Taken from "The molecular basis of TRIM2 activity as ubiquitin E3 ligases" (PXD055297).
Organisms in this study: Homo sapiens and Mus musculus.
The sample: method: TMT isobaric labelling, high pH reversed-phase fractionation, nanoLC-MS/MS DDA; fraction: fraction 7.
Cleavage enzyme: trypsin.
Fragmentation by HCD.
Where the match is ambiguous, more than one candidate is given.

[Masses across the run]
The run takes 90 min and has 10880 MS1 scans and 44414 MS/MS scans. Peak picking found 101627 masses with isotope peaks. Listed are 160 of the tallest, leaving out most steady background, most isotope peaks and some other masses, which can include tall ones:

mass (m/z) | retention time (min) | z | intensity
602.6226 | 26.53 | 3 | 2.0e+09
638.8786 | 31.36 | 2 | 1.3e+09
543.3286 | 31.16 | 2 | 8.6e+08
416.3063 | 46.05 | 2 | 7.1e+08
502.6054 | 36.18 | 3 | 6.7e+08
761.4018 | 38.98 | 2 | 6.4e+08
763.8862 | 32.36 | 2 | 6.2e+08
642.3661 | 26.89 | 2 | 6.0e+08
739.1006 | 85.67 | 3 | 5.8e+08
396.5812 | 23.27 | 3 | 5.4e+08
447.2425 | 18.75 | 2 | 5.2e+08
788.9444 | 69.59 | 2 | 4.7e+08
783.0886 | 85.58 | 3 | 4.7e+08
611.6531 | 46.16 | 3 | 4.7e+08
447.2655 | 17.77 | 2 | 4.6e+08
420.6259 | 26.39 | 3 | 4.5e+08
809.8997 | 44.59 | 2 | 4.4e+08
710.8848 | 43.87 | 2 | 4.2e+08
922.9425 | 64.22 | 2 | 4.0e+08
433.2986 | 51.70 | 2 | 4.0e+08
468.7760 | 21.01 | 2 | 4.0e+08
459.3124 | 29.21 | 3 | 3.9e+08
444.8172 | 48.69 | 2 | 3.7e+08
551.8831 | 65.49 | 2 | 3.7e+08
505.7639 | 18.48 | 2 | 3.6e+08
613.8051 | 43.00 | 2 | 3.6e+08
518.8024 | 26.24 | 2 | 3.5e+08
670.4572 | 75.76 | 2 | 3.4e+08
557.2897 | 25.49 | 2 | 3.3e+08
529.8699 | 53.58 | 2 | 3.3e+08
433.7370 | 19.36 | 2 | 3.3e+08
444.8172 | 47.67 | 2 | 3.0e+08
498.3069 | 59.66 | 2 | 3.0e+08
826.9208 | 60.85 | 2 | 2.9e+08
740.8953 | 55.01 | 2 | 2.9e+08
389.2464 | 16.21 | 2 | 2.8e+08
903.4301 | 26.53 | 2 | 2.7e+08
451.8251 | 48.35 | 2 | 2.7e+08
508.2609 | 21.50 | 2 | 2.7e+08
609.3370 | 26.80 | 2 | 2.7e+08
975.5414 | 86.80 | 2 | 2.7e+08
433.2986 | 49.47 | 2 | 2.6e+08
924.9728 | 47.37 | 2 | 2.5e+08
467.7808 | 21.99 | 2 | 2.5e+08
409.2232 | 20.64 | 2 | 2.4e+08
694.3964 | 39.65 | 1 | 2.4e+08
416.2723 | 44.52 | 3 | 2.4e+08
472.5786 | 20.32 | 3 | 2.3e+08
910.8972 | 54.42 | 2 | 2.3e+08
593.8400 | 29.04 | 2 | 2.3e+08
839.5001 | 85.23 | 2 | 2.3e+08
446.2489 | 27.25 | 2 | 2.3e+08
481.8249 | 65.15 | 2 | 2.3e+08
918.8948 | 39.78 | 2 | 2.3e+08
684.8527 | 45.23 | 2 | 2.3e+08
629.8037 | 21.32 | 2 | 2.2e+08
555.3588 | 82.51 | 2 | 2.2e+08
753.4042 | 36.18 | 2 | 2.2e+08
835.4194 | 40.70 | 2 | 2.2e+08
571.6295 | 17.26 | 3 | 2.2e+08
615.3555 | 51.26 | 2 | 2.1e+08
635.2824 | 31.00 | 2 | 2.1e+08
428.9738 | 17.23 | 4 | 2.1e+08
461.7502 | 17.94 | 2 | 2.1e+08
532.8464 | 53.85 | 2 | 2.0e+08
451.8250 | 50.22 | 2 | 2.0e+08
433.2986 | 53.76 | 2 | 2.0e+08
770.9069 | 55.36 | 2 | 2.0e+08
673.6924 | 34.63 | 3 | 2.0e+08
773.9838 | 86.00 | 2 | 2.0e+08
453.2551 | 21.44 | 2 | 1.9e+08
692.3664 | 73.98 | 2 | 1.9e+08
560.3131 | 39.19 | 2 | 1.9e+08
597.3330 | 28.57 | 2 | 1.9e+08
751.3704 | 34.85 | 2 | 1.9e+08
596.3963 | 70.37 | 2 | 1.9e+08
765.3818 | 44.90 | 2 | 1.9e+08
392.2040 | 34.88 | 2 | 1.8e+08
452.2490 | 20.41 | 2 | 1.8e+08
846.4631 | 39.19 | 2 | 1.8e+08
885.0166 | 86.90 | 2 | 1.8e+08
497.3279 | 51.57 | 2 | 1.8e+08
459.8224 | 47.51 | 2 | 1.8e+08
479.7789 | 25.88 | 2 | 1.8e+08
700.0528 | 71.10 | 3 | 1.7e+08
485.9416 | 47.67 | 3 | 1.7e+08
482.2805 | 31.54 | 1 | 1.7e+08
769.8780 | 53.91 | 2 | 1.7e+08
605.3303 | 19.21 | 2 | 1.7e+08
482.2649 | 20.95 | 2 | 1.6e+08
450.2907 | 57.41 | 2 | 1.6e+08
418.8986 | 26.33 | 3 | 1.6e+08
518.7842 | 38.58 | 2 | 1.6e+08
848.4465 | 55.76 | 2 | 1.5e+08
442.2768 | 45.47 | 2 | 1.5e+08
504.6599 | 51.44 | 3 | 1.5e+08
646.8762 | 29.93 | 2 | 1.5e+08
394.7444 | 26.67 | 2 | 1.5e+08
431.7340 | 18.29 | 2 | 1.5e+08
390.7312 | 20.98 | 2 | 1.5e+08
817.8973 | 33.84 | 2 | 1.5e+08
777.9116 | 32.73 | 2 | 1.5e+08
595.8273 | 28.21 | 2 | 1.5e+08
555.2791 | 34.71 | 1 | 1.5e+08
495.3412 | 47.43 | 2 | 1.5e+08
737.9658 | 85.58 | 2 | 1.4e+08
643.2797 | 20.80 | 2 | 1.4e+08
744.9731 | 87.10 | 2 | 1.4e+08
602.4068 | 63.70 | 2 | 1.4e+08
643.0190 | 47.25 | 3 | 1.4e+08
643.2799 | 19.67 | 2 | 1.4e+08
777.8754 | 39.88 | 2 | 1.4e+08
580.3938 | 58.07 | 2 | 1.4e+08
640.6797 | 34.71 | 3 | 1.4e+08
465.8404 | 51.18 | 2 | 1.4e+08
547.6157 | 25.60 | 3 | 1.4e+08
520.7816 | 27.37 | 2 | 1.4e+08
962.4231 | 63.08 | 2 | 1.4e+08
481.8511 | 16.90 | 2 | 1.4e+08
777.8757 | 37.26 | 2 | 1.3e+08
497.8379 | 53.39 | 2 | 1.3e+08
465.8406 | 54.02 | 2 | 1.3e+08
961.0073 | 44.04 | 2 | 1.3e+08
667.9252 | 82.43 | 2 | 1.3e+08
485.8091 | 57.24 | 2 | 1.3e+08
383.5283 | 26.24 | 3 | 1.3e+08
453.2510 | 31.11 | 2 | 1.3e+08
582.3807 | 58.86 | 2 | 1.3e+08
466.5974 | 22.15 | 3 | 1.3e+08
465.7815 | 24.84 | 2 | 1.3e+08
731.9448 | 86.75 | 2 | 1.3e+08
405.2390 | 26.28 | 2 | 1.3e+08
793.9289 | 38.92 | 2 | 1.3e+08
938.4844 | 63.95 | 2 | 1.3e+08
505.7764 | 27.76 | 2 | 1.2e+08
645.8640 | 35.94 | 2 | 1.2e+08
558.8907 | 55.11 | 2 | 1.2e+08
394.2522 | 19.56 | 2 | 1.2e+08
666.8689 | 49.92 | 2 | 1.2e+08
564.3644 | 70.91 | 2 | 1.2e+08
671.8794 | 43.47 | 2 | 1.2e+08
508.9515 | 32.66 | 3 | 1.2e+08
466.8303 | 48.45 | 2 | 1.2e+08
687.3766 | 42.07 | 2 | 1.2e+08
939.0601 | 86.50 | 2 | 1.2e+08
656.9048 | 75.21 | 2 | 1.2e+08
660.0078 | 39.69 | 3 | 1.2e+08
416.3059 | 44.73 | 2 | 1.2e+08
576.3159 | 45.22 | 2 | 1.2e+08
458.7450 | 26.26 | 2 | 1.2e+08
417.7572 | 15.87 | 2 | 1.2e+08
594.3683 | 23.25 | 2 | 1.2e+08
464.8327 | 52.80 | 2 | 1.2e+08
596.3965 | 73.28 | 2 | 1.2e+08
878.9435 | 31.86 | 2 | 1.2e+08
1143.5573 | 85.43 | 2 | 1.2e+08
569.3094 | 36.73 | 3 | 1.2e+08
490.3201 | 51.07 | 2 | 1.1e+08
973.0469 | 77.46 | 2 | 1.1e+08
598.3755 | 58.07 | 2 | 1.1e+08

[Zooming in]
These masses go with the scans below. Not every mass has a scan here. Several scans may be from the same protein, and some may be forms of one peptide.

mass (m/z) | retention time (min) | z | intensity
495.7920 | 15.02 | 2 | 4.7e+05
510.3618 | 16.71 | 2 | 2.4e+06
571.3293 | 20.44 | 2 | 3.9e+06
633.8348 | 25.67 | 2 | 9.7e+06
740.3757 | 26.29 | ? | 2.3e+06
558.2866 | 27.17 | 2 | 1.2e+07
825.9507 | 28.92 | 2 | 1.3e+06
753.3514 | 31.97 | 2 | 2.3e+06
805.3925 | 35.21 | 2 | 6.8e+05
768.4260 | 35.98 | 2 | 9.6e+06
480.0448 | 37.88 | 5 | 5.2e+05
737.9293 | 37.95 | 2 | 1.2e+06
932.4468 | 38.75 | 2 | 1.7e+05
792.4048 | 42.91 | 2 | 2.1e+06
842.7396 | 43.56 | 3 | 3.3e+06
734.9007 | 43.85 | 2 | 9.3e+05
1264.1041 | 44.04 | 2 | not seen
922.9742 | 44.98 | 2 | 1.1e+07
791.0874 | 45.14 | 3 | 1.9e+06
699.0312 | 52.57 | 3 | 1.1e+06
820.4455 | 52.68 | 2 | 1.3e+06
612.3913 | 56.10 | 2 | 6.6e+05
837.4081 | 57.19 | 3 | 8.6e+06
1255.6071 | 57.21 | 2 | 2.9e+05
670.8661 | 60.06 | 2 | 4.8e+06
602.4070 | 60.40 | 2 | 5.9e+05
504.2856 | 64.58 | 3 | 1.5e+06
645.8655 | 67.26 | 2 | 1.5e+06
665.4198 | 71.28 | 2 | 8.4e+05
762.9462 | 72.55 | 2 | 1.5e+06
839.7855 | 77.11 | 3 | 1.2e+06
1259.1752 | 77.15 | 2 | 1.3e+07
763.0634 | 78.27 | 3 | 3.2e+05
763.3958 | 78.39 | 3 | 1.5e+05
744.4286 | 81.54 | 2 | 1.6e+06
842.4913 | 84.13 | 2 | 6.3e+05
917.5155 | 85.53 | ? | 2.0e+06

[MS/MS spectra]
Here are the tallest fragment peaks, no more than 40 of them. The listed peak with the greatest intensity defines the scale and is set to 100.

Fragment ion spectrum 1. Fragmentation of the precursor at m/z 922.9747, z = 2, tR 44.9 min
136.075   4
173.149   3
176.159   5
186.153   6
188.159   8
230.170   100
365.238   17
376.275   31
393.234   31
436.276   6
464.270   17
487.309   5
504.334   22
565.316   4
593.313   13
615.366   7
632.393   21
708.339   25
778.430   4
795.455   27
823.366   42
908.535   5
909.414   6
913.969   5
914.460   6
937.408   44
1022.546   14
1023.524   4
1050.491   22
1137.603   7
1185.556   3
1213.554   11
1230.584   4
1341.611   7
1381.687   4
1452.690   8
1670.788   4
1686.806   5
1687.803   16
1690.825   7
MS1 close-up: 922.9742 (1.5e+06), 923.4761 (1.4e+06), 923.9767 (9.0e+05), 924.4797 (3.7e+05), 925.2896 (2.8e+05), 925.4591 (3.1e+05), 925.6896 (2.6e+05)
ID: [TMT6plex]-YAEDDNIYQQK[TMT6plex]
Confidence: near certain, 99%
Source protein: Ubiquitin thioesterase OTUB1 (Otub1, Q7TQI3)
Annotated peaks: {"376.275": "y1", "504.334": "y2", "632.393": "y3", "795.455": "y4", "908.535": "y5", "1137.603": "y7", "1381.687": "y9", "393.234": "b1", "464.270": "b2", "593.313": "b3", "708.339": "b4", "823.366": "b5", "937.408": "b6", "1050.491": "b7", "1213.554": "b8", "1341.611": "b9", "487.309": "y2-NH3", "615.366": "y3-NH3", "778.430": "y4-NH3", "365.238": "a1", "436.276": "a2", "565.316": "a3", "909.414": "a6", "1185.556": "a8", "913.969": "prec-H2O 2+", "914.460": "prec-NH3 2+", "136.075": "Y immonium", "230.170": "tag ion"}

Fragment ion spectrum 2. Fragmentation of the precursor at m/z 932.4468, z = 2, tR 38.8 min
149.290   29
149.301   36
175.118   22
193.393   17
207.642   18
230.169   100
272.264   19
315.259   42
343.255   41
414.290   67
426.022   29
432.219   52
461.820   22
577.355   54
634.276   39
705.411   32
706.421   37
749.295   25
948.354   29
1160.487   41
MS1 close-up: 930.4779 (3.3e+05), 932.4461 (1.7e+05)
ID: [TMT6plex]-IAYQPPSEDSDQER
Confidence: near certain, 99%
Source protein: FRAS1-related extracellular matrix protein 2 (Frem2, Q6NVD0)
Annotated peaks: {"175.118": "y1", "432.219": "y3", "634.276": "y5", "749.295": "y6", "343.255": "b1", "414.290": "b2", "577.355": "b3", "705.411": "b4", "948.354": "y8-NH3", "315.259": "a1", "230.169": "tag ion"}

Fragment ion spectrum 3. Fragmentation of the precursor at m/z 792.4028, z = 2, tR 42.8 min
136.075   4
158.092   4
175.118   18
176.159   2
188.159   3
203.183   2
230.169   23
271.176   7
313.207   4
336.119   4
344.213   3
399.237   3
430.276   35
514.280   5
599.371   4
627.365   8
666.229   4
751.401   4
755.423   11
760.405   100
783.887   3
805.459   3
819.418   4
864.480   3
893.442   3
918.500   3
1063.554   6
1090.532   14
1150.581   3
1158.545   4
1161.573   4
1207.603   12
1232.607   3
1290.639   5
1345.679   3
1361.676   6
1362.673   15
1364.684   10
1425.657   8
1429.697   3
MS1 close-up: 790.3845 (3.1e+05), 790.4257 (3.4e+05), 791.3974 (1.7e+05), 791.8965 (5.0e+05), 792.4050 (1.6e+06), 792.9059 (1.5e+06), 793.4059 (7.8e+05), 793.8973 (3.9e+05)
ID: [TMT6plex]-M[Oxidation]GSGIQYGDAALR
Confidence: near certain, 99%
Source protein: Ras-related protein Rab-4A (Rab4a, P56371)
Annotated peaks: {"175.118": "y1", "430.276": "y4", "893.442": "y8", "1063.554": "y10", "1150.581": "y11", "1207.603": "y12", "819.418": "b6", "158.092": "y1-NH3", "271.176": "y2-NH3", "514.280": "b4-CH4SO", "627.365": "b5-CH4SO", "755.423": "b6-CH4SO", "1090.532": "b9-CH4SO", "1161.573": "b10-CH4SO", "1232.607": "b11-CH4SO", "760.405": "prec-CH4SO 2+", "783.887": "prec-NH3 2+", "336.119": "int(YGD)", "136.075": "Y immonium", "230.169": "tag ion"}

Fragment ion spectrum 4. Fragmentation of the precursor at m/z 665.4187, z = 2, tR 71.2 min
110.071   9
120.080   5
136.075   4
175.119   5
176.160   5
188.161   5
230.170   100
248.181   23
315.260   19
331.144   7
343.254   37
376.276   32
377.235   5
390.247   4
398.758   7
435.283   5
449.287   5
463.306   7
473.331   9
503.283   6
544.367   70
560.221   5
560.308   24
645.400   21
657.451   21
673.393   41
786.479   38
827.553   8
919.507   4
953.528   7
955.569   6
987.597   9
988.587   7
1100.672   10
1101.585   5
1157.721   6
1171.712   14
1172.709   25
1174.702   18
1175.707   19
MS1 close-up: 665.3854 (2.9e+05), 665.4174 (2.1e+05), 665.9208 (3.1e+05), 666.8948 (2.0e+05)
ID: [TMT6plex]-LC[Carbamidomethyl]GILPAK[TMT6plex]
Confidence: near certain, 99%
Source protein: Nucleoplasmin-3 (Npm3, Q9CPP0)
Annotated peaks: {"376.276": "y1", "544.367": "y3", "657.451": "y4", "827.553": "y6", "987.597": "y7", "343.254": "b1", "503.283": "b2", "560.308": "b3", "673.393": "b4", "786.479": "b5", "315.260": "a1", "645.400": "a4", "331.144": "int(C[Carbamidomethyl]GI)", "230.170": "tag ion"}

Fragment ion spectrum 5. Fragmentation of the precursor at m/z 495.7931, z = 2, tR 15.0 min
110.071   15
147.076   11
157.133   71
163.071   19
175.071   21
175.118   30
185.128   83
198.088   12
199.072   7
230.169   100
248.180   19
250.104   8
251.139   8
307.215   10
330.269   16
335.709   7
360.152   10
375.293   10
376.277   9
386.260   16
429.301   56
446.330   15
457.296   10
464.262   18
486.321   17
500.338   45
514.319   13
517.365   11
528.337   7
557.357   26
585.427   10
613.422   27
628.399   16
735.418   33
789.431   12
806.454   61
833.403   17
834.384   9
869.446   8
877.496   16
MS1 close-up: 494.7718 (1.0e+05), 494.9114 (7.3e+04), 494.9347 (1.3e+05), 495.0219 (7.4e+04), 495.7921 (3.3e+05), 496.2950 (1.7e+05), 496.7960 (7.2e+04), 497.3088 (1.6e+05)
ID: no peptide assigned

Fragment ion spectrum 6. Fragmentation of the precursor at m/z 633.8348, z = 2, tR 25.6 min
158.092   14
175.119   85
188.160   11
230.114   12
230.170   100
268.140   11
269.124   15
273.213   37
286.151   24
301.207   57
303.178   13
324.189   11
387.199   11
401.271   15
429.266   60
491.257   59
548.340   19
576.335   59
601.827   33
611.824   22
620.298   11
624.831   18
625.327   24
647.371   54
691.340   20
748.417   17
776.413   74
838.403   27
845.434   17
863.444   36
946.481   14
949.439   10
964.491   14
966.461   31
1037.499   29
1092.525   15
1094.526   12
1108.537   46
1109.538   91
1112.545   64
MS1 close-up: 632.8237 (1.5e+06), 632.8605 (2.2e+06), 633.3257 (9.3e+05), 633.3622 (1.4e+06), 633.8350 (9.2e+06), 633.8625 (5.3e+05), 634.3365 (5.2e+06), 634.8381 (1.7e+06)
ID: [TMT6plex]-AQFAESTQR
Confidence: near certain, 99%
Source protein: E3 UFM1-protein ligase 1 (Ufl1, Q8CCJ3)
Annotated peaks: {"175.119": "y1", "303.178": "y2", "491.257": "y4", "620.298": "y5", "691.340": "y6", "838.403": "y7", "966.461": "y8", "301.207": "b1", "429.266": "b2", "576.335": "b3", "647.371": "b4", "776.413": "b5", "863.444": "b6", "964.491": "b7", "158.092": "y1-NH3", "286.151": "y2-NH3", "387.199": "y3-NH3", "949.439": "y8-NH3", "845.434": "b6-H2O", "946.481": "b7-H2O", "273.213": "a1", "401.271": "a2", "548.340": "a3", "748.417": "a5", "624.831": "prec-H2O 2+", "625.327": "prec-NH3 2+", "230.114": "int(TQ)", "230.170": "tag ion"}

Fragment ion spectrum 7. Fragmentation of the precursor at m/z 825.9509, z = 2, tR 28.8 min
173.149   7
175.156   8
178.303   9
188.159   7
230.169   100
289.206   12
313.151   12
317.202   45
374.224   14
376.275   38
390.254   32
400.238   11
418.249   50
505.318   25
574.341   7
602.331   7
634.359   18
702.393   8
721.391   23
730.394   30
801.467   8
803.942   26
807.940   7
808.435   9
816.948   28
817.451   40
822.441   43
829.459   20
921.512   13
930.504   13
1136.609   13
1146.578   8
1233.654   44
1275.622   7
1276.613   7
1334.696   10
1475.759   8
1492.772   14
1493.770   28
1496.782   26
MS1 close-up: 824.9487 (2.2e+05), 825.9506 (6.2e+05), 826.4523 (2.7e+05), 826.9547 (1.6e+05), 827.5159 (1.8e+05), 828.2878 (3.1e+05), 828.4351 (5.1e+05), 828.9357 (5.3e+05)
ID: [TMT6plex]-STPSQVTSEEK[TMT6plex]
Confidence: near certain, 99%
Source protein: Microtubule-associated protein 1A (Map1a, Q9QYR6)
Annotated peaks: {"376.275": "y1", "505.318": "y2", "634.359": "y3", "721.391": "y4", "822.441": "y5", "921.512": "y6", "1136.609": "y8", "1233.654": "y9", "1334.696": "y10", "317.202": "b1", "418.249": "b2", "602.331": "b4", "730.394": "b5", "829.459": "b6", "930.504": "b7", "1146.578": "b9", "1275.622": "b10", "400.238": "b2-H2O", "289.206": "a1", "390.254": "a2", "574.341": "a4", "702.393": "a5", "801.467": "a6", "816.948": "prec-H2O 2+", "313.151": "int(PSQ)", "230.169": "tag ion", "817.451": "prec-H2O 2+ isotope"}

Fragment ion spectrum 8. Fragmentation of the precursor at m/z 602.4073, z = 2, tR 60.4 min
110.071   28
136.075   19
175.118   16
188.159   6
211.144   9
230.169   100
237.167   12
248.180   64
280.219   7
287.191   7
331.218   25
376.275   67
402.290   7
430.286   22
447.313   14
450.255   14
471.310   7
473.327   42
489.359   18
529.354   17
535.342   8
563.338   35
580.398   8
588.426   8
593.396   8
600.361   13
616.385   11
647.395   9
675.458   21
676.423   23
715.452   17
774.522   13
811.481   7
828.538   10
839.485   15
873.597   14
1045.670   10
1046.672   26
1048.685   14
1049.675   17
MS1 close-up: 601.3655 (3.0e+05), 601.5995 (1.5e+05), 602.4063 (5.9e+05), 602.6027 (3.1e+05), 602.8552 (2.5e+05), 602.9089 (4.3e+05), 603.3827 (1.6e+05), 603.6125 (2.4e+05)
ID: [TMT6plex]-TVVSVLK[TMT6plex]
Confidence: near certain, 99%
Source protein: Polypeptide N-acetylgalactosaminyltransferase 2 (Galnt2, Q6PB93)
Annotated peaks: {"376.275": "y1", "489.359": "y2", "588.426": "y3", "675.458": "y4", "774.522": "y5", "873.597": "y6", "331.218": "b1", "430.286": "b2", "529.354": "b3", "616.385": "b4", "715.452": "b5", "828.538": "b6", "402.290": "a2", "593.396": "prec-H2O 2+", "230.169": "tag ion"}

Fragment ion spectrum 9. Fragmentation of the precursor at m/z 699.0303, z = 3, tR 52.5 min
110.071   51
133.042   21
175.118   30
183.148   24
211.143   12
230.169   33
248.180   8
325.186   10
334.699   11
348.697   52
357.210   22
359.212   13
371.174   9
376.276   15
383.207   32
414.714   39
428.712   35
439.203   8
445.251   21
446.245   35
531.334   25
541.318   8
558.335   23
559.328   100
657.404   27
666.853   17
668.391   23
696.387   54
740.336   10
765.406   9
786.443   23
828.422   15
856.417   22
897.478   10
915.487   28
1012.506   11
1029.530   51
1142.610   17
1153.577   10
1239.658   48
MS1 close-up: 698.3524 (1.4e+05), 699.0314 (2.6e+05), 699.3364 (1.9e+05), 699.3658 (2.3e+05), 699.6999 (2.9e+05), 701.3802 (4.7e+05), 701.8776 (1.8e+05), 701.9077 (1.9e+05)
ID: [TMT6plex]-ESLHC[Carbamidomethyl]PLNEEVIAQAR
Confidence: near certain, 99%
Source protein: E3 ubiquitin-protein ligase UBR1 (Ubr1, O70481)
Annotated peaks: {"175.118": "y1", "445.251": "y4", "558.335": "y5", "657.404": "y6", "786.443": "y7", "915.487": "y8", "1029.530": "y9", "1142.610": "y10", "1239.658": "y11", "359.212": "b1", "446.245": "b2", "559.328": "b3", "696.387": "b4", "348.697": "b4 2+", "856.417": "b5", "428.712": "b5 2+", "897.478": "y8-H2O", "1012.506": "y9-NH3", "541.318": "b3-H2O", "531.334": "a3", "668.391": "a4", "828.422": "a5", "183.148": "int(PL-CO)", "211.143": "int(PL)", "325.186": "int(PLN)", "371.174": "int(C[Carbamidomethyl]PL)", "110.071": "H immonium", "133.042": "C(cam) immonium", "230.169": "tag ion"}

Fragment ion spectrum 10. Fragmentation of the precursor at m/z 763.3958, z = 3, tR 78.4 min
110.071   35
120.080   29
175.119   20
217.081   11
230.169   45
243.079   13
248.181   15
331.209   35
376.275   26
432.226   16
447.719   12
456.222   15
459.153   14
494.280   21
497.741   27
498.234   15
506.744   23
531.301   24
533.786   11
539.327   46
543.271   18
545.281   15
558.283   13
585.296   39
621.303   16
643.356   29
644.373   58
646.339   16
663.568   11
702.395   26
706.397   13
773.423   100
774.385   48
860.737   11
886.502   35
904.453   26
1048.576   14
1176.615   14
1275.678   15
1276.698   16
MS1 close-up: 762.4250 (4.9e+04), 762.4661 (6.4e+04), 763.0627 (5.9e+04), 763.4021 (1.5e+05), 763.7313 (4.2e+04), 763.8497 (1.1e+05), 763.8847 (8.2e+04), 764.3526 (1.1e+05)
ID: [TMT6plex]-EGETQHTVEIEVIFDGVR picked at isotope +1
Confidence: likely, 75%
Could also be: other, long shot, 25%
Source protein: FRAS1-related extracellular matrix protein 2 (Frem2, Q6NVD0), if the peptide is right
Annotated peaks: {"175.119": "y1", "331.209": "y3", "706.397": "y6", "1176.615": "y10", "1275.678": "y11", "545.281": "b3", "774.385": "b5", "456.222": "b6 2+", "506.744": "b7 2+", "447.719": "b6-NH3 2+", "497.741": "b7-H2O 2+", "498.234": "b7-NH3 2+", "110.071": "H immonium", "120.080": "F immonium", "230.169": "tag ion"}

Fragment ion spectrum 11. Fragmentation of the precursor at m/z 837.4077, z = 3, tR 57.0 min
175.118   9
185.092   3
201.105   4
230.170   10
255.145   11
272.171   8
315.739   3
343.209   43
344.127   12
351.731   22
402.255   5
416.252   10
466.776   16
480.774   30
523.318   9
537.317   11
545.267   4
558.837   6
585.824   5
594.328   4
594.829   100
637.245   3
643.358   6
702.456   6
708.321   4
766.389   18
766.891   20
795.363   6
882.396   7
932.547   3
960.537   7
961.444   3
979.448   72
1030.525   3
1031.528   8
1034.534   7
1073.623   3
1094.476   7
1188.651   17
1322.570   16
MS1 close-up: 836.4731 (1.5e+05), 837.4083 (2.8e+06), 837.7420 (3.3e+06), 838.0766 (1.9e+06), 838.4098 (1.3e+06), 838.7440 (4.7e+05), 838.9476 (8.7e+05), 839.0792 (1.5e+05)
ID: [TMT6plex]-K[TMT6plex]DEELDPMDPSSYSDAPR
Confidence: near certain, 99%
Source protein: Polyglutamine-binding protein 1 (Pqbp1, Q91VJ5)
Annotated peaks: {"175.118": "y1", "272.171": "y2", "343.209": "y3", "545.267": "y5", "795.363": "y7", "882.396": "y8", "979.448": "y9", "1094.476": "y10", "1322.570": "y12", "702.456": "b2", "351.731": "b2 2+", "416.252": "b3 2+", "960.537": "b4", "480.774": "b4 2+", "1073.623": "b5", "537.317": "b5 2+", "1188.651": "b6", "594.829": "b6 2+", "643.358": "b7 2+", "766.389": "b9 2+", "255.145": "y2-NH3", "961.444": "y9-H2O", "585.824": "b6-H2O 2+", "932.547": "a4", "185.092": "int(PS)", "344.127": "int(DPM)", "637.245": "int(PSSYSD)", "230.170": "tag ion", "766.891": "b9 2+ isotope"}

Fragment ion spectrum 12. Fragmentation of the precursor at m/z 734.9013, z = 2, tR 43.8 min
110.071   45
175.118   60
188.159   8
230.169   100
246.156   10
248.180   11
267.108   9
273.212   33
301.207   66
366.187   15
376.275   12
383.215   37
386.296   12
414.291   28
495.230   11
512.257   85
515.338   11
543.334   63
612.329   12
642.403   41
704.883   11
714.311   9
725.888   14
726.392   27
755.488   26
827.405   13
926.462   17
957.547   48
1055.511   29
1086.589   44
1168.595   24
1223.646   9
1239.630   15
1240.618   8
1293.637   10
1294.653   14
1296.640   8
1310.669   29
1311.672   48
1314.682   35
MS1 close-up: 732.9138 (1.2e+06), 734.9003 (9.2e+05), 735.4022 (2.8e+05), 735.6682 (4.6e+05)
ID: [TMT6plex]-AIEVLSDEHAR
Confidence: near certain, 99%
Source protein: Pre-mRNA-splicing factor SYF1 (Xab2, Q9DCD2)
Annotated peaks: {"175.118": "y1", "246.156": "y2", "383.215": "y3", "512.257": "y4", "714.311": "y6", "827.405": "y7", "926.462": "y8", "1055.511": "y9", "1168.595": "y10", "301.207": "b1", "414.291": "b2", "543.334": "b3", "642.403": "b4", "755.488": "b5", "957.547": "b7", "1086.589": "b8", "1223.646": "b9", "612.329": "b9 2+", "366.187": "y3-NH3", "495.230": "y4-NH3", "273.212": "a1", "386.296": "a2", "515.338": "a3", "726.392": "prec-NH3 2+", "267.108": "int(EH)", "110.071": "H immonium", "230.169": "tag ion"}

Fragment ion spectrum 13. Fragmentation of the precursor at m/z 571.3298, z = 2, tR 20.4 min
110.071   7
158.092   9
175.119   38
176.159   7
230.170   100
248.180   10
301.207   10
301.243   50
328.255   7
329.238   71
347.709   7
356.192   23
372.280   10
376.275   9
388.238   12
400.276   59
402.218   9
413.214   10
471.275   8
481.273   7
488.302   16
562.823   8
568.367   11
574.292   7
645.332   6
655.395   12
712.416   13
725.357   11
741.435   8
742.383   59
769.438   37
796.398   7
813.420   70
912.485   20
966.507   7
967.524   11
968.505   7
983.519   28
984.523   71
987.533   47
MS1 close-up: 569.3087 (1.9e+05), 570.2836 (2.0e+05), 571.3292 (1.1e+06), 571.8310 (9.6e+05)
ID: [TMT6plex]-VAPASGGPTR
Confidence: near certain, 99%
Source protein: Solute carrier family 4 (anion exchanger), member 1, adaptor protein (Slc4a1ap, E9PX68)
Annotated peaks: {"175.119": "y1", "574.292": "y6", "645.332": "y7", "742.383": "y8", "813.420": "y9", "329.238": "b1", "400.276": "b2", "568.367": "b4", "655.395": "b5", "712.416": "b6", "769.438": "b7", "158.092": "y1-NH3", "356.192": "y3-NH3", "413.214": "y4-NH3", "725.357": "y8-NH3", "796.398": "y9-NH3", "301.243": "a1", "372.280": "a2", "562.823": "prec-NH3 2+", "230.170": "tag ion"}

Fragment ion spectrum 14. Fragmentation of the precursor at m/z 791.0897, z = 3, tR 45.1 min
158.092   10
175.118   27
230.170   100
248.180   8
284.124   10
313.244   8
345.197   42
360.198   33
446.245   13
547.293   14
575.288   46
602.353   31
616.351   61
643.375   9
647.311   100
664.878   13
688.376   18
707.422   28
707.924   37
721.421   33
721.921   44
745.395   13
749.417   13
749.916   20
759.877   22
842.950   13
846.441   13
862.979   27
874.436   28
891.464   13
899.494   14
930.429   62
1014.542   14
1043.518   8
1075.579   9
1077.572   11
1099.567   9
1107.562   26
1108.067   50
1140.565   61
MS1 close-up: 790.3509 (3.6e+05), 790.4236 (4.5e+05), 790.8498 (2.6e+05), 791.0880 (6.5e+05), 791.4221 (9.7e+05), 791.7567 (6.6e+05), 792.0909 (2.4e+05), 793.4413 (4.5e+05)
ID: [TMT6plex]-DTELGEK[TMT6plex]PLPADASEQGR
Confidence: near certain, 99%
Source protein: Microtubule-associated protein 1A (Map1a, Q9QYR6)
Annotated peaks: {"175.118": "y1", "360.198": "y3", "647.311": "y6", "930.429": "y9", "1043.518": "y10", "1140.565": "y11", "749.417": "y12 2+", "345.197": "b1", "446.245": "b2", "575.288": "b3", "688.376": "b4", "745.395": "b5", "874.436": "b6", "616.351": "b7 2+", "664.878": "b8 2+", "721.421": "b9 2+", "862.979": "b12 2+", "158.092": "y1-NH3", "547.293": "a3", "846.441": "a6", "284.124": "int(PAD)", "230.170": "tag ion", "721.921": "b9 2+ isotope", "749.916": "y12 2+ isotope"}

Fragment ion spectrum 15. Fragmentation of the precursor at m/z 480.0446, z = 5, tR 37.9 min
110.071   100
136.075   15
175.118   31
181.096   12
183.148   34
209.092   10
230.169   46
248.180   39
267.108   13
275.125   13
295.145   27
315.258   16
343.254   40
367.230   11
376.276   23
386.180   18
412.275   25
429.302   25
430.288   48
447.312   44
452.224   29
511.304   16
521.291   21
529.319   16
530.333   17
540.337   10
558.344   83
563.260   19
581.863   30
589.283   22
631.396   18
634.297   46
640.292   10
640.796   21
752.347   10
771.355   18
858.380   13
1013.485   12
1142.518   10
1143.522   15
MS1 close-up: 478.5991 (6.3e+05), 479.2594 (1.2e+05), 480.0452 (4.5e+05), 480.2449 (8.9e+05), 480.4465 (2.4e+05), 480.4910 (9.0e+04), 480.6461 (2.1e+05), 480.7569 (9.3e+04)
ID: [TMT6plex]-LSQPLPDHHEELHAEQMR
Confidence: near certain, 99%
Source protein: Nesprin-1 (Syne1, Q6ZWR6)
Annotated peaks: {"175.118": "y1", "563.260": "y4", "634.297": "y5", "771.355": "y6", "386.180": "y6 2+", "1013.485": "y8", "1142.518": "y9", "640.292": "y10 2+", "343.254": "b1", "430.288": "b2", "558.344": "b3", "412.275": "b2-H2O", "540.337": "b3-H2O", "315.258": "a1", "267.108": "int(HE)", "275.125": "int(HH)", "110.071": "H immonium", "230.169": "tag ion", "1143.522": "y9 isotope"}

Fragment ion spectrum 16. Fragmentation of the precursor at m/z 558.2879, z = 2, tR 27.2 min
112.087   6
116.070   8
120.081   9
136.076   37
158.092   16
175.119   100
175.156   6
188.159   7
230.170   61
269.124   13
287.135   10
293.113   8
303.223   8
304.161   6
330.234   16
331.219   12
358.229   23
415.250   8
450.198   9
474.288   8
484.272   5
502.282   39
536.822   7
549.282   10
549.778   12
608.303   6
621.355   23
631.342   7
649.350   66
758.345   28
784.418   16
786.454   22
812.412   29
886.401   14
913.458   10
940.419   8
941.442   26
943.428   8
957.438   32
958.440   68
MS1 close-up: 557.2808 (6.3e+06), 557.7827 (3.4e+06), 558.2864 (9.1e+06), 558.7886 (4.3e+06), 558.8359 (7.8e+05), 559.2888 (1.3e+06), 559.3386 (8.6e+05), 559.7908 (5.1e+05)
ID: [TMT6plex]-QGSFYER
Confidence: near certain, 99%
Source protein: FRAS1-related extracellular matrix protein 2 (Frem2, Q6NVD0)
Annotated peaks: {"175.119": "y1", "304.161": "y2", "758.345": "y6", "358.229": "b1", "415.250": "b2", "502.282": "b3", "649.350": "b4", "812.412": "b5", "158.092": "y1-NH3", "287.135": "y2-NH3", "450.198": "y3-NH3", "484.272": "b3-H2O", "631.342": "b4-H2O", "330.234": "a1", "474.288": "a3", "621.355": "a4", "784.418": "a5", "549.282": "prec-H2O 2+", "549.778": "prec-NH3 2+", "293.113": "int(YE)", "112.087": "R-NH3 immonium", "120.081": "F immonium", "136.076": "Y immonium", "230.170": "tag ion"}

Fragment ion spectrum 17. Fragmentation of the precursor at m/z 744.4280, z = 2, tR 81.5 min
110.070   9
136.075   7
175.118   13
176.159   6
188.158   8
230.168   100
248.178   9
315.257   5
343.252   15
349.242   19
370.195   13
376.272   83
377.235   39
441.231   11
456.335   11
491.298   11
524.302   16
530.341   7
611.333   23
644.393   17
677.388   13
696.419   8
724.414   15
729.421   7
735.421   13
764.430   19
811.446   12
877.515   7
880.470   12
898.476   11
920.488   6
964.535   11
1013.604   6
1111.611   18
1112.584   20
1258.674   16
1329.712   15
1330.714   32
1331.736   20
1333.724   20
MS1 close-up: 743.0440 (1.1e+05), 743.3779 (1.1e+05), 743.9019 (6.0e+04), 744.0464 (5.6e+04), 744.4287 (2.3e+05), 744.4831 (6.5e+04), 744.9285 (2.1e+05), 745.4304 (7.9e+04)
ID: [TMT6plex]-FFSLSSVDK[TMT6plex]
Confidence: near certain, 99%
Source protein: WD repeat domain phosphoinositide-interacting protein 2 (Wipi2, Q80W47)
Annotated peaks: {"376.272": "y1", "491.298": "y2", "677.388": "y4", "764.430": "y5", "877.515": "y6", "964.535": "y7", "1111.611": "y8", "377.235": "b1", "524.302": "b2", "611.333": "b3", "724.414": "b4", "811.446": "b5", "898.476": "b6", "1112.584": "b8", "880.470": "b6-H2O", "349.242": "a1", "696.419": "a4", "735.421": "prec-H2O 2+", "230.168": "tag ion"}

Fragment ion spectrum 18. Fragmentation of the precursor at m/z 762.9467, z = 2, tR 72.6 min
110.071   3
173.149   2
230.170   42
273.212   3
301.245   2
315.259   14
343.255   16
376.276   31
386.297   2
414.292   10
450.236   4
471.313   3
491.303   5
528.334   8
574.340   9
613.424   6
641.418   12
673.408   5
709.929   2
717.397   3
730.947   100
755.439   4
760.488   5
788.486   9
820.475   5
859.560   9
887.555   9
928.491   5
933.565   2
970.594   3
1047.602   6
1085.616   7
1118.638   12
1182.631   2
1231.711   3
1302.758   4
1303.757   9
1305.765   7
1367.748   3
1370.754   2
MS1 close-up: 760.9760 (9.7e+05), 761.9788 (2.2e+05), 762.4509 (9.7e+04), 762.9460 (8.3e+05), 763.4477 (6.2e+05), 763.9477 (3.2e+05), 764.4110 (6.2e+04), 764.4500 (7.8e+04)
ID: [TMT6plex]-IAGGLFVM[Oxidation]DK[TMT6plex]
Confidence: near certain, 99%
Source protein: Polypeptide N-acetylgalactosaminyltransferase 2 (Galnt2, Q6PB93)
Annotated peaks: {"376.276": "y1", "491.303": "y2", "1182.631": "y9", "343.255": "b1", "414.292": "b2", "471.313": "b3", "528.334": "b4", "641.418": "b5", "788.486": "b6", "887.555": "b7", "574.340": "y3-CH4SO", "673.408": "y4-CH4SO", "820.475": "y5-CH4SO", "933.565": "y6-CH4SO", "1047.602": "y8-CH4SO", "1118.638": "y9-CH4SO", "970.594": "b8-CH4SO", "1085.616": "b9-CH4SO", "315.259": "a1", "386.297": "a2", "613.424": "a5", "760.488": "a6", "859.560": "a7", "730.947": "prec-CH4SO 2+", "230.170": "tag ion"}

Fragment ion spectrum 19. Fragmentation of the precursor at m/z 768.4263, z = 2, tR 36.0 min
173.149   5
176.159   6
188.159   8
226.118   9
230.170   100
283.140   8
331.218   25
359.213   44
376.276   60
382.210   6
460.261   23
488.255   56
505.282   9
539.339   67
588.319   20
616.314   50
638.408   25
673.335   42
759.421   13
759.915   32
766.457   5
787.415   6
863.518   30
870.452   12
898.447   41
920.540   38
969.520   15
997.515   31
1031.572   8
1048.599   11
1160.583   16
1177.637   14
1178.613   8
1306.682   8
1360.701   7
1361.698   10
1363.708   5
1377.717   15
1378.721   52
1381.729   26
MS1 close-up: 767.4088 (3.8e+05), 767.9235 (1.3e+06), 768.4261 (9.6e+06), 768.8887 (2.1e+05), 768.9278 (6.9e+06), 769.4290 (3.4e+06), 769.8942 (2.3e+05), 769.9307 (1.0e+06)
ID: [TMT6plex]-EEQGPQVYK[TMT6plex]
Confidence: near certain, 99%
Source protein: Proteasome subunit alpha type-6 (Psma6, Q9QUM9)
Annotated peaks: {"376.276": "y1", "539.339": "y2", "638.408": "y3", "863.518": "y5", "920.540": "y6", "1048.599": "y7", "1177.637": "y8", "359.213": "b1", "488.255": "b2", "616.314": "b3", "673.335": "b4", "898.447": "b6", "997.515": "b7", "1160.583": "b8", "1031.572": "y7-NH3", "331.218": "a1", "460.261": "a2", "588.319": "a3", "870.452": "a6", "969.520": "a7", "759.421": "prec-H2O 2+", "759.915": "prec-NH3 2+", "226.118": "int(PQ)", "283.140": "int(QGP)", "382.210": "int(GPQV)", "230.170": "tag ion"}

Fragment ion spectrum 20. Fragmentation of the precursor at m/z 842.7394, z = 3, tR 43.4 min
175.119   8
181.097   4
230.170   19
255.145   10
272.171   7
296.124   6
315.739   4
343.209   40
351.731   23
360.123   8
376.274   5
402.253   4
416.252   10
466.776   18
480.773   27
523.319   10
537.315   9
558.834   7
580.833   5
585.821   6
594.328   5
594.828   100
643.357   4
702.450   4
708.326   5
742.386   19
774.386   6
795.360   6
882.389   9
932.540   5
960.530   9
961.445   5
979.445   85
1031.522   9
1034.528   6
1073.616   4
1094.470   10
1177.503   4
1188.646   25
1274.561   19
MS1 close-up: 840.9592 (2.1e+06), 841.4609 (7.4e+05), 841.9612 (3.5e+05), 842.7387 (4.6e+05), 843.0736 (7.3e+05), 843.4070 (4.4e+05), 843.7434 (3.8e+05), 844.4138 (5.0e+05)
Relative to scan 11, this peptide measures about 16.00 Da heavier. The peaks in common include that scan's b7 2+, y1, y2, y3, y7, y8, y9 and y10. Shifted by that mass, divided by the ion's charge: that scan's b9 2+ to 774.386.
ID: [TMT6plex]-K[TMT6plex]DEELDPM[Oxidation]DPSSYSDAPR
Confidence: near certain, 99%
Source protein: Polyglutamine-binding protein 1 (Pqbp1, Q91VJ5)
Annotated peaks: {"175.119": "y1", "272.171": "y2", "343.209": "y3", "708.326": "y6", "795.360": "y7", "882.389": "y8", "979.445": "y9", "1094.470": "y10", "702.450": "b2", "351.731": "b2 2+", "416.252": "b3 2+", "960.530": "b4", "480.773": "b4 2+", "1073.616": "b5", "537.315": "b5 2+", "1188.646": "b6", "594.828": "b6 2+", "643.357": "b7 2+", "774.386": "b9 2+", "255.145": "y2-NH3", "961.445": "y9-H2O", "1177.503": "y11-CH4SO", "1274.561": "y12-CH4SO", "585.821": "b6-H2O 2+", "932.540": "a4", "360.123": "int(DPM[Oxidation])", "230.170": "tag ion"}

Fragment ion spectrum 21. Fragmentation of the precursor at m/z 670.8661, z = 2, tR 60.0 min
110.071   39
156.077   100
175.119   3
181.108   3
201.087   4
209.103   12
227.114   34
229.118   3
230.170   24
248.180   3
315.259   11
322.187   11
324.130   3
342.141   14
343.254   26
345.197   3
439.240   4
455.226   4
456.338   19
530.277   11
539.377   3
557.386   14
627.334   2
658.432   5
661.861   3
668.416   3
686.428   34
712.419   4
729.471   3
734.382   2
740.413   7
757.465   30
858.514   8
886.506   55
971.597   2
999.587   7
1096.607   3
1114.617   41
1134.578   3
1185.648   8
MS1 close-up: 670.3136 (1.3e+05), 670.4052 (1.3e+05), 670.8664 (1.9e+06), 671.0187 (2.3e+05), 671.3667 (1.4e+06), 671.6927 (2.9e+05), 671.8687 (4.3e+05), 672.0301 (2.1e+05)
ID: [TMT6plex]-ILTEAEIDAH
Confidence: near certain, 99%
Source protein: Proteasome subunit alpha type-6 (Psma6, Q9QUM9)
Annotated peaks: {"156.077": "y1", "227.114": "y2", "342.141": "y3", "455.226": "y4", "343.254": "b1", "456.338": "b2", "557.386": "b3", "686.428": "b4", "757.465": "b5", "886.506": "b6", "999.587": "b7", "1114.617": "b8", "1185.648": "b9", "209.103": "y2-H2O", "324.130": "y3-H2O", "539.377": "b3-H2O", "668.416": "b4-H2O", "1096.607": "b8-H2O", "315.259": "a1", "658.432": "a4", "729.471": "a5", "858.514": "a6", "971.597": "a7", "661.861": "prec-H2O 2+", "201.087": "int(EA)", "229.118": "int(ID)", "110.071": "H immonium", "230.170": "tag ion"}

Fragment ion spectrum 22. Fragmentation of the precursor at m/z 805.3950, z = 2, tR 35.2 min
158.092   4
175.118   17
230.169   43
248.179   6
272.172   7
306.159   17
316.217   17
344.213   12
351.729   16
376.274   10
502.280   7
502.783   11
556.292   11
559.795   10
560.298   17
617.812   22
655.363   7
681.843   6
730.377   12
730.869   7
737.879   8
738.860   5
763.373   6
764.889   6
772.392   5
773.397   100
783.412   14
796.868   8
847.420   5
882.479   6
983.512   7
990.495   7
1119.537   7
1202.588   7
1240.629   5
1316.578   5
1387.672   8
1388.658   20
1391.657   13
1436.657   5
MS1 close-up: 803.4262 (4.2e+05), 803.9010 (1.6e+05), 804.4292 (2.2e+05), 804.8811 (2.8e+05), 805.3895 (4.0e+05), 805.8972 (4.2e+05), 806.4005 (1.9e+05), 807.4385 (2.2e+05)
ID: [TMT6plex]-NM[Oxidation]EVQVTQEMR
Confidence: near certain, 99%
Source protein: C-Jun-amino-terminal kinase-interacting protein 3 (Mapk8ip3, Q9ESN9)
Annotated peaks: {"175.118": "y1", "306.159": "y2", "763.373": "y6", "990.495": "y8", "1119.537": "y9", "344.213": "b1", "847.420": "b5", "158.092": "y1-NH3", "556.292": "b3-CH4SO", "655.363": "b4-CH4SO", "783.412": "b5-CH4SO", "882.479": "b6-CH4SO", "1240.629": "b9-CH4SO", "316.217": "a1", "773.397": "prec-CH4SO 2+", "230.169": "tag ion"}

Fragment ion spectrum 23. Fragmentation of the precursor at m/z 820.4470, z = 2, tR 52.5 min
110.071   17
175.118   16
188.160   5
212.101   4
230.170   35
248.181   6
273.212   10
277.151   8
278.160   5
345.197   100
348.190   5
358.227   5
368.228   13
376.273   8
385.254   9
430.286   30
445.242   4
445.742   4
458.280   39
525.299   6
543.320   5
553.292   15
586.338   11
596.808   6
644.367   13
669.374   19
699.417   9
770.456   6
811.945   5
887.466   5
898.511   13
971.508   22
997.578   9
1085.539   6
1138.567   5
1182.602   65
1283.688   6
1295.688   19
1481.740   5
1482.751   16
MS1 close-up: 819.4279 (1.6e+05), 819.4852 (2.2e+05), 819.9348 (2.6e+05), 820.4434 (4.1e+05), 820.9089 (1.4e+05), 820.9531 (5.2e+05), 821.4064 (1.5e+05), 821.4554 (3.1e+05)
ID: [TMT6plex]-DIPNPTETSAPLR
Confidence: near certain, 99%
Source protein: Isoform 2 of CBP80/20-dependent translation initiation factor (Ctif, Q6PEE2-2) (or a close relative)
Annotated peaks: {"175.118": "y1", "385.254": "y3", "543.320": "y5", "644.367": "y6", "971.508": "y9", "1085.539": "y10", "1182.602": "y11", "1295.688": "y12", "345.197": "b1", "458.280": "b2", "669.374": "b4", "368.228": "y3-NH3", "430.286": "a2", "212.101": "int(PN)", "230.170": "tag ion"}

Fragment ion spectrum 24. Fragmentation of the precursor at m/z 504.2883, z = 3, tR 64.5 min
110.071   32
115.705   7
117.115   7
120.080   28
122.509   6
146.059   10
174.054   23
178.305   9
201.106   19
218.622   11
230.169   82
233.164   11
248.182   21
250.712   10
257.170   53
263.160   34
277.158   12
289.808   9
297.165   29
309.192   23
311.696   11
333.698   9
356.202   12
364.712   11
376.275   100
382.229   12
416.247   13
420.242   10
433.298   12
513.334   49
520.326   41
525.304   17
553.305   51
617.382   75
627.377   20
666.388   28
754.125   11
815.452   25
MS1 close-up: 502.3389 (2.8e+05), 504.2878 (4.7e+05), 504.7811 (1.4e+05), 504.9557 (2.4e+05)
ID: [TMT6plex]-WHIPMPSGK[TMT6plex]
Confidence: very likely, 90%
Source protein: Transmembrane protein 87A (Tmem87a, Q8BXN9)
Annotated peaks: {"376.275": "y1", "433.298": "y2", "520.326": "y3", "617.382": "y4", "309.192": "y4 2+", "416.247": "b1", "553.305": "b2", "277.158": "b2 2+", "666.388": "b3", "333.698": "b3 2+", "382.229": "b4 2+", "525.304": "a2", "110.071": "H immonium", "230.169": "tag ion"}

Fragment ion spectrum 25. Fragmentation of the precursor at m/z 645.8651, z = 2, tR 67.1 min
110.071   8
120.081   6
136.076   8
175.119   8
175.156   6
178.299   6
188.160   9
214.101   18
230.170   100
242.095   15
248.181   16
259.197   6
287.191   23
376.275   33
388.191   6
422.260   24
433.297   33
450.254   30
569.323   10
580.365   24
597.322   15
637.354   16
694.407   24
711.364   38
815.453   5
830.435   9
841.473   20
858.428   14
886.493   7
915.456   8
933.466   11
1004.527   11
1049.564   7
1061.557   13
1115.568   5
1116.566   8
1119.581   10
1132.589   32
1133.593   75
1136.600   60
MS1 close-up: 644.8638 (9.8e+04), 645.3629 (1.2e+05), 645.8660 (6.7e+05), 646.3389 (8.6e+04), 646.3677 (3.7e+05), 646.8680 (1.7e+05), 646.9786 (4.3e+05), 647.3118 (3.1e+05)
ID: [TMT6plex]-GYFNFGK[TMT6plex]
Confidence: near certain, 99%
Source protein: Transmembrane protein 87A (Tmem87a, Q8BXN9)
Annotated peaks: {"376.275": "y1", "433.297": "y2", "580.365": "y3", "694.407": "y4", "841.473": "y5", "287.191": "b1", "450.254": "b2", "597.322": "b3", "711.364": "b4", "858.428": "b5", "915.456": "b6", "259.197": "a1", "422.260": "a2", "569.323": "a3", "830.435": "a5", "637.354": "prec-NH3 2+", "120.081": "F immonium", "136.076": "Y immonium", "230.170": "tag ion"}

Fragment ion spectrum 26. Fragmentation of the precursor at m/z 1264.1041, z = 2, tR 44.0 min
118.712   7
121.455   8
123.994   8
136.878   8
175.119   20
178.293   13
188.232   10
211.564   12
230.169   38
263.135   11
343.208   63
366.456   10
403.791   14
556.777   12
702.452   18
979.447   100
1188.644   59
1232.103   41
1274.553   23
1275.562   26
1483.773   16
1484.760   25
ID: [TMT6plex]-K[TMT6plex]DEELDPM[Oxidation]DPSSYSDAPR picked at isotope +1
Confidence: likely, 80%
Could also be: other, long shot, 20%
Source protein: Polyglutamine-binding protein 1 (Pqbp1, Q91VJ5), if the peptide is right
Annotated peaks: {"175.119": "y1", "343.208": "y3", "979.447": "y9", "702.452": "b2", "1188.644": "b6", "1483.773": "b9-CH4SO", "230.169": "tag ion"}

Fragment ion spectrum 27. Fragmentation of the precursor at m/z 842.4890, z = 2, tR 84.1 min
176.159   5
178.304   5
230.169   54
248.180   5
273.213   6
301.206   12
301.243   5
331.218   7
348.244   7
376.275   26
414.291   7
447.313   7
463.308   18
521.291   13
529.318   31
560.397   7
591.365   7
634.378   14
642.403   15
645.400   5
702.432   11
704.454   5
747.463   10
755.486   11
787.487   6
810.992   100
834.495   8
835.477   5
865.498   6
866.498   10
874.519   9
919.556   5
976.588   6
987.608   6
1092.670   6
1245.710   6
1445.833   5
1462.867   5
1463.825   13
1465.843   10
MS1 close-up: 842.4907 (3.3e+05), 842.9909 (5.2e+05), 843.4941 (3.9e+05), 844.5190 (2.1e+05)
ID: [TMT6plex]-ALDLLYGM[Oxidation]VSK[TMT6plex]
Confidence: near certain, 99%
Source protein: AP-3 complex subunit delta-1 (Ap3d1, O54774)
Annotated peaks: {"376.275": "y1", "463.308": "y2", "301.206": "b1", "414.291": "b2", "529.318": "b3", "642.403": "b4", "755.486": "b5", "702.432": "y5-CH4SO", "865.498": "y6-CH4SO", "273.213": "a1", "230.169": "tag ion"}

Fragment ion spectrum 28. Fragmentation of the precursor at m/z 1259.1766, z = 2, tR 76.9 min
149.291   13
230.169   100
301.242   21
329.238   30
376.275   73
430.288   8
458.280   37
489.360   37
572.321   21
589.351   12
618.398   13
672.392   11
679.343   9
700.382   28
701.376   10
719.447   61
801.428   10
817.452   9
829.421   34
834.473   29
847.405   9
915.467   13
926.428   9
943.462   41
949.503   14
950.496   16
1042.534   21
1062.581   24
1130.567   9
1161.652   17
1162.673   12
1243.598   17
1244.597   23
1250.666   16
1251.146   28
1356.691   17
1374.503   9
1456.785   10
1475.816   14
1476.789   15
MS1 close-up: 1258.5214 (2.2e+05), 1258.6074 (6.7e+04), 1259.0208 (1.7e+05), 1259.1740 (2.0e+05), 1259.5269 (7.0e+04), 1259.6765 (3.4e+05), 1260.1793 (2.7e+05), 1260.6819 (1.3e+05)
ID: [TMT6plex]-VENQENVSNLVIDDTELK[TMT6plex]
Confidence: near certain, 99%
Source protein: Adenylyl cyclase-associated protein 1 (Cap1, P40124)
Annotated peaks: {"376.275": "y1", "489.360": "y2", "618.398": "y3", "719.447": "y4", "834.473": "y5", "949.503": "y6", "1062.581": "y7", "1161.652": "y8", "1475.816": "y11", "329.238": "b1", "458.280": "b2", "572.321": "b3", "700.382": "b4", "829.421": "b5", "943.462": "b6", "1042.534": "b7", "1243.598": "b9", "1356.691": "b10", "817.452": "y5-NH3", "926.428": "b6-NH3", "301.242": "a1", "430.288": "a2", "801.428": "a5", "915.467": "a6", "1250.666": "prec-NH3 2+", "230.169": "tag ion", "1244.597": "b9 isotope"}

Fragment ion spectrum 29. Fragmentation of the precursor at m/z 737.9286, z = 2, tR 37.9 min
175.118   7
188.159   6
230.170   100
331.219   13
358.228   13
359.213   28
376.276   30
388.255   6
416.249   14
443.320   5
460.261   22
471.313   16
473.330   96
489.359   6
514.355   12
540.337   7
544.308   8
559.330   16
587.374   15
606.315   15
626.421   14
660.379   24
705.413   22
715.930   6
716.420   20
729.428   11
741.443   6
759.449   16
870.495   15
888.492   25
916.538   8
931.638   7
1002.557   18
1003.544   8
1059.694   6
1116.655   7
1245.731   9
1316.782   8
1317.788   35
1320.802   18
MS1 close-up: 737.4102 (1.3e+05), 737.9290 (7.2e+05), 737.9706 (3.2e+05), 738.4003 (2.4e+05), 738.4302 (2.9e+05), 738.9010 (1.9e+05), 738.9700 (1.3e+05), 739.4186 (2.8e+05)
ID: [TMT6plex]-ETVTVENPK[TMT6plex]
Confidence: near certain, 99%
Source protein: Isoform 2 of CBP80/20-dependent translation initiation factor (Ctif, Q6PEE2-2) (or a close relative)
Annotated peaks: {"376.276": "y1", "473.330": "y2", "587.374": "y3", "716.420": "y4", "916.538": "y6", "1116.655": "y8", "359.213": "b1", "460.261": "b2", "559.330": "b3", "660.379": "b4", "759.449": "b5", "888.492": "b6", "741.443": "b5-H2O", "331.219": "a1", "729.428": "prec-NH3 2+", "230.170": "tag ion"}

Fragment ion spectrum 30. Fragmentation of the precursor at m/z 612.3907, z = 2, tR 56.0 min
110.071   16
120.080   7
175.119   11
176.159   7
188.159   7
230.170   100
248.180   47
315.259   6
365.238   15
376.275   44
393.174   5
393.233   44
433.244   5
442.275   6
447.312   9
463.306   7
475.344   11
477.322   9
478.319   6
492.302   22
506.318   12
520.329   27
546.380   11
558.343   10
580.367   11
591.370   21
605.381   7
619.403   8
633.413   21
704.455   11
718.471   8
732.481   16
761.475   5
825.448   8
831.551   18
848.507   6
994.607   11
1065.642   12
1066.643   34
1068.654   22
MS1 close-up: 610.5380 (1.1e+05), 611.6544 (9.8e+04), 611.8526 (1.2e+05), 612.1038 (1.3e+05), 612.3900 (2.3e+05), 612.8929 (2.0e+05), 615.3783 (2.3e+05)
ID: [TMT6plex]-YVVLGSK[TMT6plex]
Confidence: near certain, 99%
Source protein: N-terminal amino-acid N(alpha)-acetyltransferase NatA (Naa12, Q9CQX6)
Annotated peaks: {"376.275": "y1", "463.306": "y2", "520.329": "y3", "633.413": "y4", "732.481": "y5", "831.551": "y6", "393.233": "b1", "492.302": "b2", "591.370": "b3", "704.455": "b4", "761.475": "b5", "848.507": "b6", "365.238": "a1", "230.170": "tag ion"}

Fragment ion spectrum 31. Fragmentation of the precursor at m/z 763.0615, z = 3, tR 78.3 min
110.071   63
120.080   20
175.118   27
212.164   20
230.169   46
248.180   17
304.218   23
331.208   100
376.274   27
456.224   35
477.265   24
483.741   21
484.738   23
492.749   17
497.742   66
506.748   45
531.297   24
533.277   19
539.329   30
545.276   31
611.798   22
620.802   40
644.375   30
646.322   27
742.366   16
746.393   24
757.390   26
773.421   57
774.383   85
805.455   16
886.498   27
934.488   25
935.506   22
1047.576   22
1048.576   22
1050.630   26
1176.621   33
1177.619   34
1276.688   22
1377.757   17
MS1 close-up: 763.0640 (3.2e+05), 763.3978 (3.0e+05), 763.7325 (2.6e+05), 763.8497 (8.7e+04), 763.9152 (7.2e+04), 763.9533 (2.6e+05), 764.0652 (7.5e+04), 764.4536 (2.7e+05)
ID: [TMT6plex]-EGETQHTVEIEVIFDGVR
Confidence: near certain, 99%
Source protein: FRAS1-related extracellular matrix protein 2 (Frem2, Q6NVD0)
Annotated peaks: {"175.118": "y1", "331.208": "y3", "805.455": "y7", "934.488": "y8", "1047.576": "y9", "1176.621": "y10", "545.276": "b3", "646.322": "b4", "774.383": "b5", "456.224": "b6 2+", "506.748": "b7 2+", "620.802": "b9 2+", "497.742": "b7-H2O 2+", "611.798": "b9-H2O 2+", "110.071": "H immonium", "120.080": "F immonium", "230.169": "tag ion", "1048.576": "y9 isotope", "1177.619": "y10 isotope"}

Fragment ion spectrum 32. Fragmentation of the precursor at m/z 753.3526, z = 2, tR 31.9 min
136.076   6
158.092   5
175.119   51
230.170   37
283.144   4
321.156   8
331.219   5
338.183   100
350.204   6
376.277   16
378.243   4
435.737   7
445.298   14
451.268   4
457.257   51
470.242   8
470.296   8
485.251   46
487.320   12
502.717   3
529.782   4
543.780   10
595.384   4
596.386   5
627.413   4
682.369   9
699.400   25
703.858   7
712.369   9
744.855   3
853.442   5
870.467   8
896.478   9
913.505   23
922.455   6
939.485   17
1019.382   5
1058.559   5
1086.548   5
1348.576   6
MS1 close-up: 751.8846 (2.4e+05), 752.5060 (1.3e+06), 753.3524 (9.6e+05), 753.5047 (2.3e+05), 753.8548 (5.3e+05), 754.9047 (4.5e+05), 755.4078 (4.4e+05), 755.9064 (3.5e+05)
ID: [TMT6plex]-TRPDGNC[Trioxidation]FYR
Confidence: very likely, 90%
Source protein: Ubiquitin thioesterase OTUB1 (Otub1, Q7TQI3)
Annotated peaks: {"175.119": "y1", "338.183": "y2", "485.251": "y3", "1019.382": "y8", "331.219": "b1", "487.320": "b2", "699.400": "b4", "870.467": "b6", "435.737": "b6 2+", "158.092": "y1-NH3", "321.156": "y2-NH3", "470.296": "b2-NH3", "682.369": "b4-NH3", "853.442": "b6-NH3", "502.717": "b7-NH3 2+", "136.076": "Y immonium", "230.170": "tag ion"}

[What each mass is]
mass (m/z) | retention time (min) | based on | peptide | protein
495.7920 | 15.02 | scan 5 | unlabelled | -
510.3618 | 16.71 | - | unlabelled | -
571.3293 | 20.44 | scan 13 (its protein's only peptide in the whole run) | [TMT6plex]-VAPASGGPTR | Slc4a1ap (rests on one peptide)
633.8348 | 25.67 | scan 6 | [TMT6plex]-AQFAESTQR | Ufl1
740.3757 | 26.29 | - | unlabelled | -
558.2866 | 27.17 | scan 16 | [TMT6plex]-QGSFYER | Frem2
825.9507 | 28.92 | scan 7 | [TMT6plex]-STPSQVTSEEK[TMT6plex] | Map1a
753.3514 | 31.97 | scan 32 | [TMT6plex]-TRPDGNC[Trioxidation]FYR | Otub1
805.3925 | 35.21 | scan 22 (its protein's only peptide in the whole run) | [TMT6plex]-NM[Oxidation]EVQVTQEMR | Mapk8ip3 (rests on one peptide)
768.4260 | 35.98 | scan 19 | [TMT6plex]-EEQGPQVYK[TMT6plex] | Psma6
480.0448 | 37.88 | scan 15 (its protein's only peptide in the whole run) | [TMT6plex]-LSQPLPDHHEELHAEQMR | Syne1 (rests on one peptide)
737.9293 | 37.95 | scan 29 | [TMT6plex]-ETVTVENPK[TMT6plex] | Ctif (or a close relative)
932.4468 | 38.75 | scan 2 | [TMT6plex]-IAYQPPSEDSDQER | Frem2
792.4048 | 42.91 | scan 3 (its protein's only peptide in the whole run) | [TMT6plex]-M[Oxidation]GSGIQYGDAALR | Rab4a (rests on one peptide)
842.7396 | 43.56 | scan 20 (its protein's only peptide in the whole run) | [TMT6plex]-K[TMT6plex]DEELDPM[Oxidation]DPSSYSDAPR | Pqbp1 (rests on one peptide)
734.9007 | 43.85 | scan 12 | [TMT6plex]-AIEVLSDEHAR | Xab2
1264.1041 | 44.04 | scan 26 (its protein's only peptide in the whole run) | [TMT6plex]-K[TMT6plex]DEELDPM[Oxidation]DPSSYSDAPR picked at isotope +1 (uncertain) | Pqbp1, if the peptide is right (rests on one peptide)
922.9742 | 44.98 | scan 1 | [TMT6plex]-YAEDDNIYQQK[TMT6plex] | Otub1
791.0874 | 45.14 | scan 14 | [TMT6plex]-DTELGEK[TMT6plex]PLPADASEQGR | Map1a
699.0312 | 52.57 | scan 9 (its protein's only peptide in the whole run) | [TMT6plex]-ESLHC[Carbamidomethyl]PLNEEVIAQAR | Ubr1 (rests on one peptide)
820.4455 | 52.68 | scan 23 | [TMT6plex]-DIPNPTETSAPLR | Ctif (or a close relative)
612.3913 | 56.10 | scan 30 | [TMT6plex]-YVVLGSK[TMT6plex] | Naa12
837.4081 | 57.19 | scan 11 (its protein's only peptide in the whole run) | [TMT6plex]-K[TMT6plex]DEELDPMDPSSYSDAPR | Pqbp1 (rests on one peptide)
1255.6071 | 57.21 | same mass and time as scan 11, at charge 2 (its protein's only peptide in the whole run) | [TMT6plex]-K[TMT6plex]DEELDPMDPSSYSDAPR | Pqbp1 (rests on one peptide)
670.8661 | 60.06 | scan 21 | [TMT6plex]-ILTEAEIDAH | Psma6
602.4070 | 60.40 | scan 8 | [TMT6plex]-TVVSVLK[TMT6plex] | Galnt2
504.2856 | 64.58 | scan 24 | [TMT6plex]-WHIPMPSGK[TMT6plex] | Tmem87a
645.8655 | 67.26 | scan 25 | [TMT6plex]-GYFNFGK[TMT6plex] | Tmem87a
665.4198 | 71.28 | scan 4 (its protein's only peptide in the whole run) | [TMT6plex]-LC[Carbamidomethyl]GILPAK[TMT6plex] | Npm3 (rests on one peptide)
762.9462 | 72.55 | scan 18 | [TMT6plex]-IAGGLFVM[Oxidation]DK[TMT6plex] | Galnt2
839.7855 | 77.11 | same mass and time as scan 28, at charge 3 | [TMT6plex]-VENQENVSNLVIDDTELK[TMT6plex] | Cap1
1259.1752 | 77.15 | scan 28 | [TMT6plex]-VENQENVSNLVIDDTELK[TMT6plex] | Cap1
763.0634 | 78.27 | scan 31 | [TMT6plex]-EGETQHTVEIEVIFDGVR | Frem2
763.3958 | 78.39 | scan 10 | [TMT6plex]-EGETQHTVEIEVIFDGVR picked at isotope +1 (uncertain) | Frem2, if the peptide is right
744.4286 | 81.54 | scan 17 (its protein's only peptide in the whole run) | [TMT6plex]-FFSLSSVDK[TMT6plex] | Wipi2 (rests on one peptide)
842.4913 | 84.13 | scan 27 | [TMT6plex]-ALDLLYGM[Oxidation]VSK[TMT6plex] | Ap3d1
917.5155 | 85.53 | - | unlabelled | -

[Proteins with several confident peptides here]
- Scans 1 and 32: 2 peptides of Ubiquitin thioesterase OTUB1 (Otub1, Q7TQI3). These scans cover residues 61-71 and 85-94 of its 271 residues.
- Scans 2, 16 and 31: 3 peptides of FRAS1-related extracellular matrix protein 2 (Frem2, Q6NVD0). These scans cover residues 386-399, 621-627 and 2303-2320 of its 3160 residues. Scan 10 may belong here too.
- Scans 7 and 14: 2 peptides of Microtubule-associated protein 1A (Map1a, Q9QYR6). These scans cover residues 551-568 and 2623-2633 of its 2776 residues.
- Scans 8 and 18: 2 peptides of Polypeptide N-acetylgalactosaminyltransferase 2 (Galnt2, Q6PB93). These scans cover residues 154-160 and 305-314 of its 570 residues.
- Scans 19 and 21: 2 peptides of Proteasome subunit alpha type-6 (Psma6, Q9QUM9). These scans cover residues 145-153 and 229-238 of its 246 residues.
- Scans 23 and 29: 2 peptides of Isoform 2 of CBP80/20-dependent translation initiation factor (Ctif, Q6PEE2-2). These scans cover residues 273-281 and 360-372 of its 623 residues. Each could also come from a close relative.
- Scans 24 and 25: 2 peptides of Transmembrane protein 87A (Tmem87a, Q8BXN9). These scans cover residues 42-57 of its 555 residues.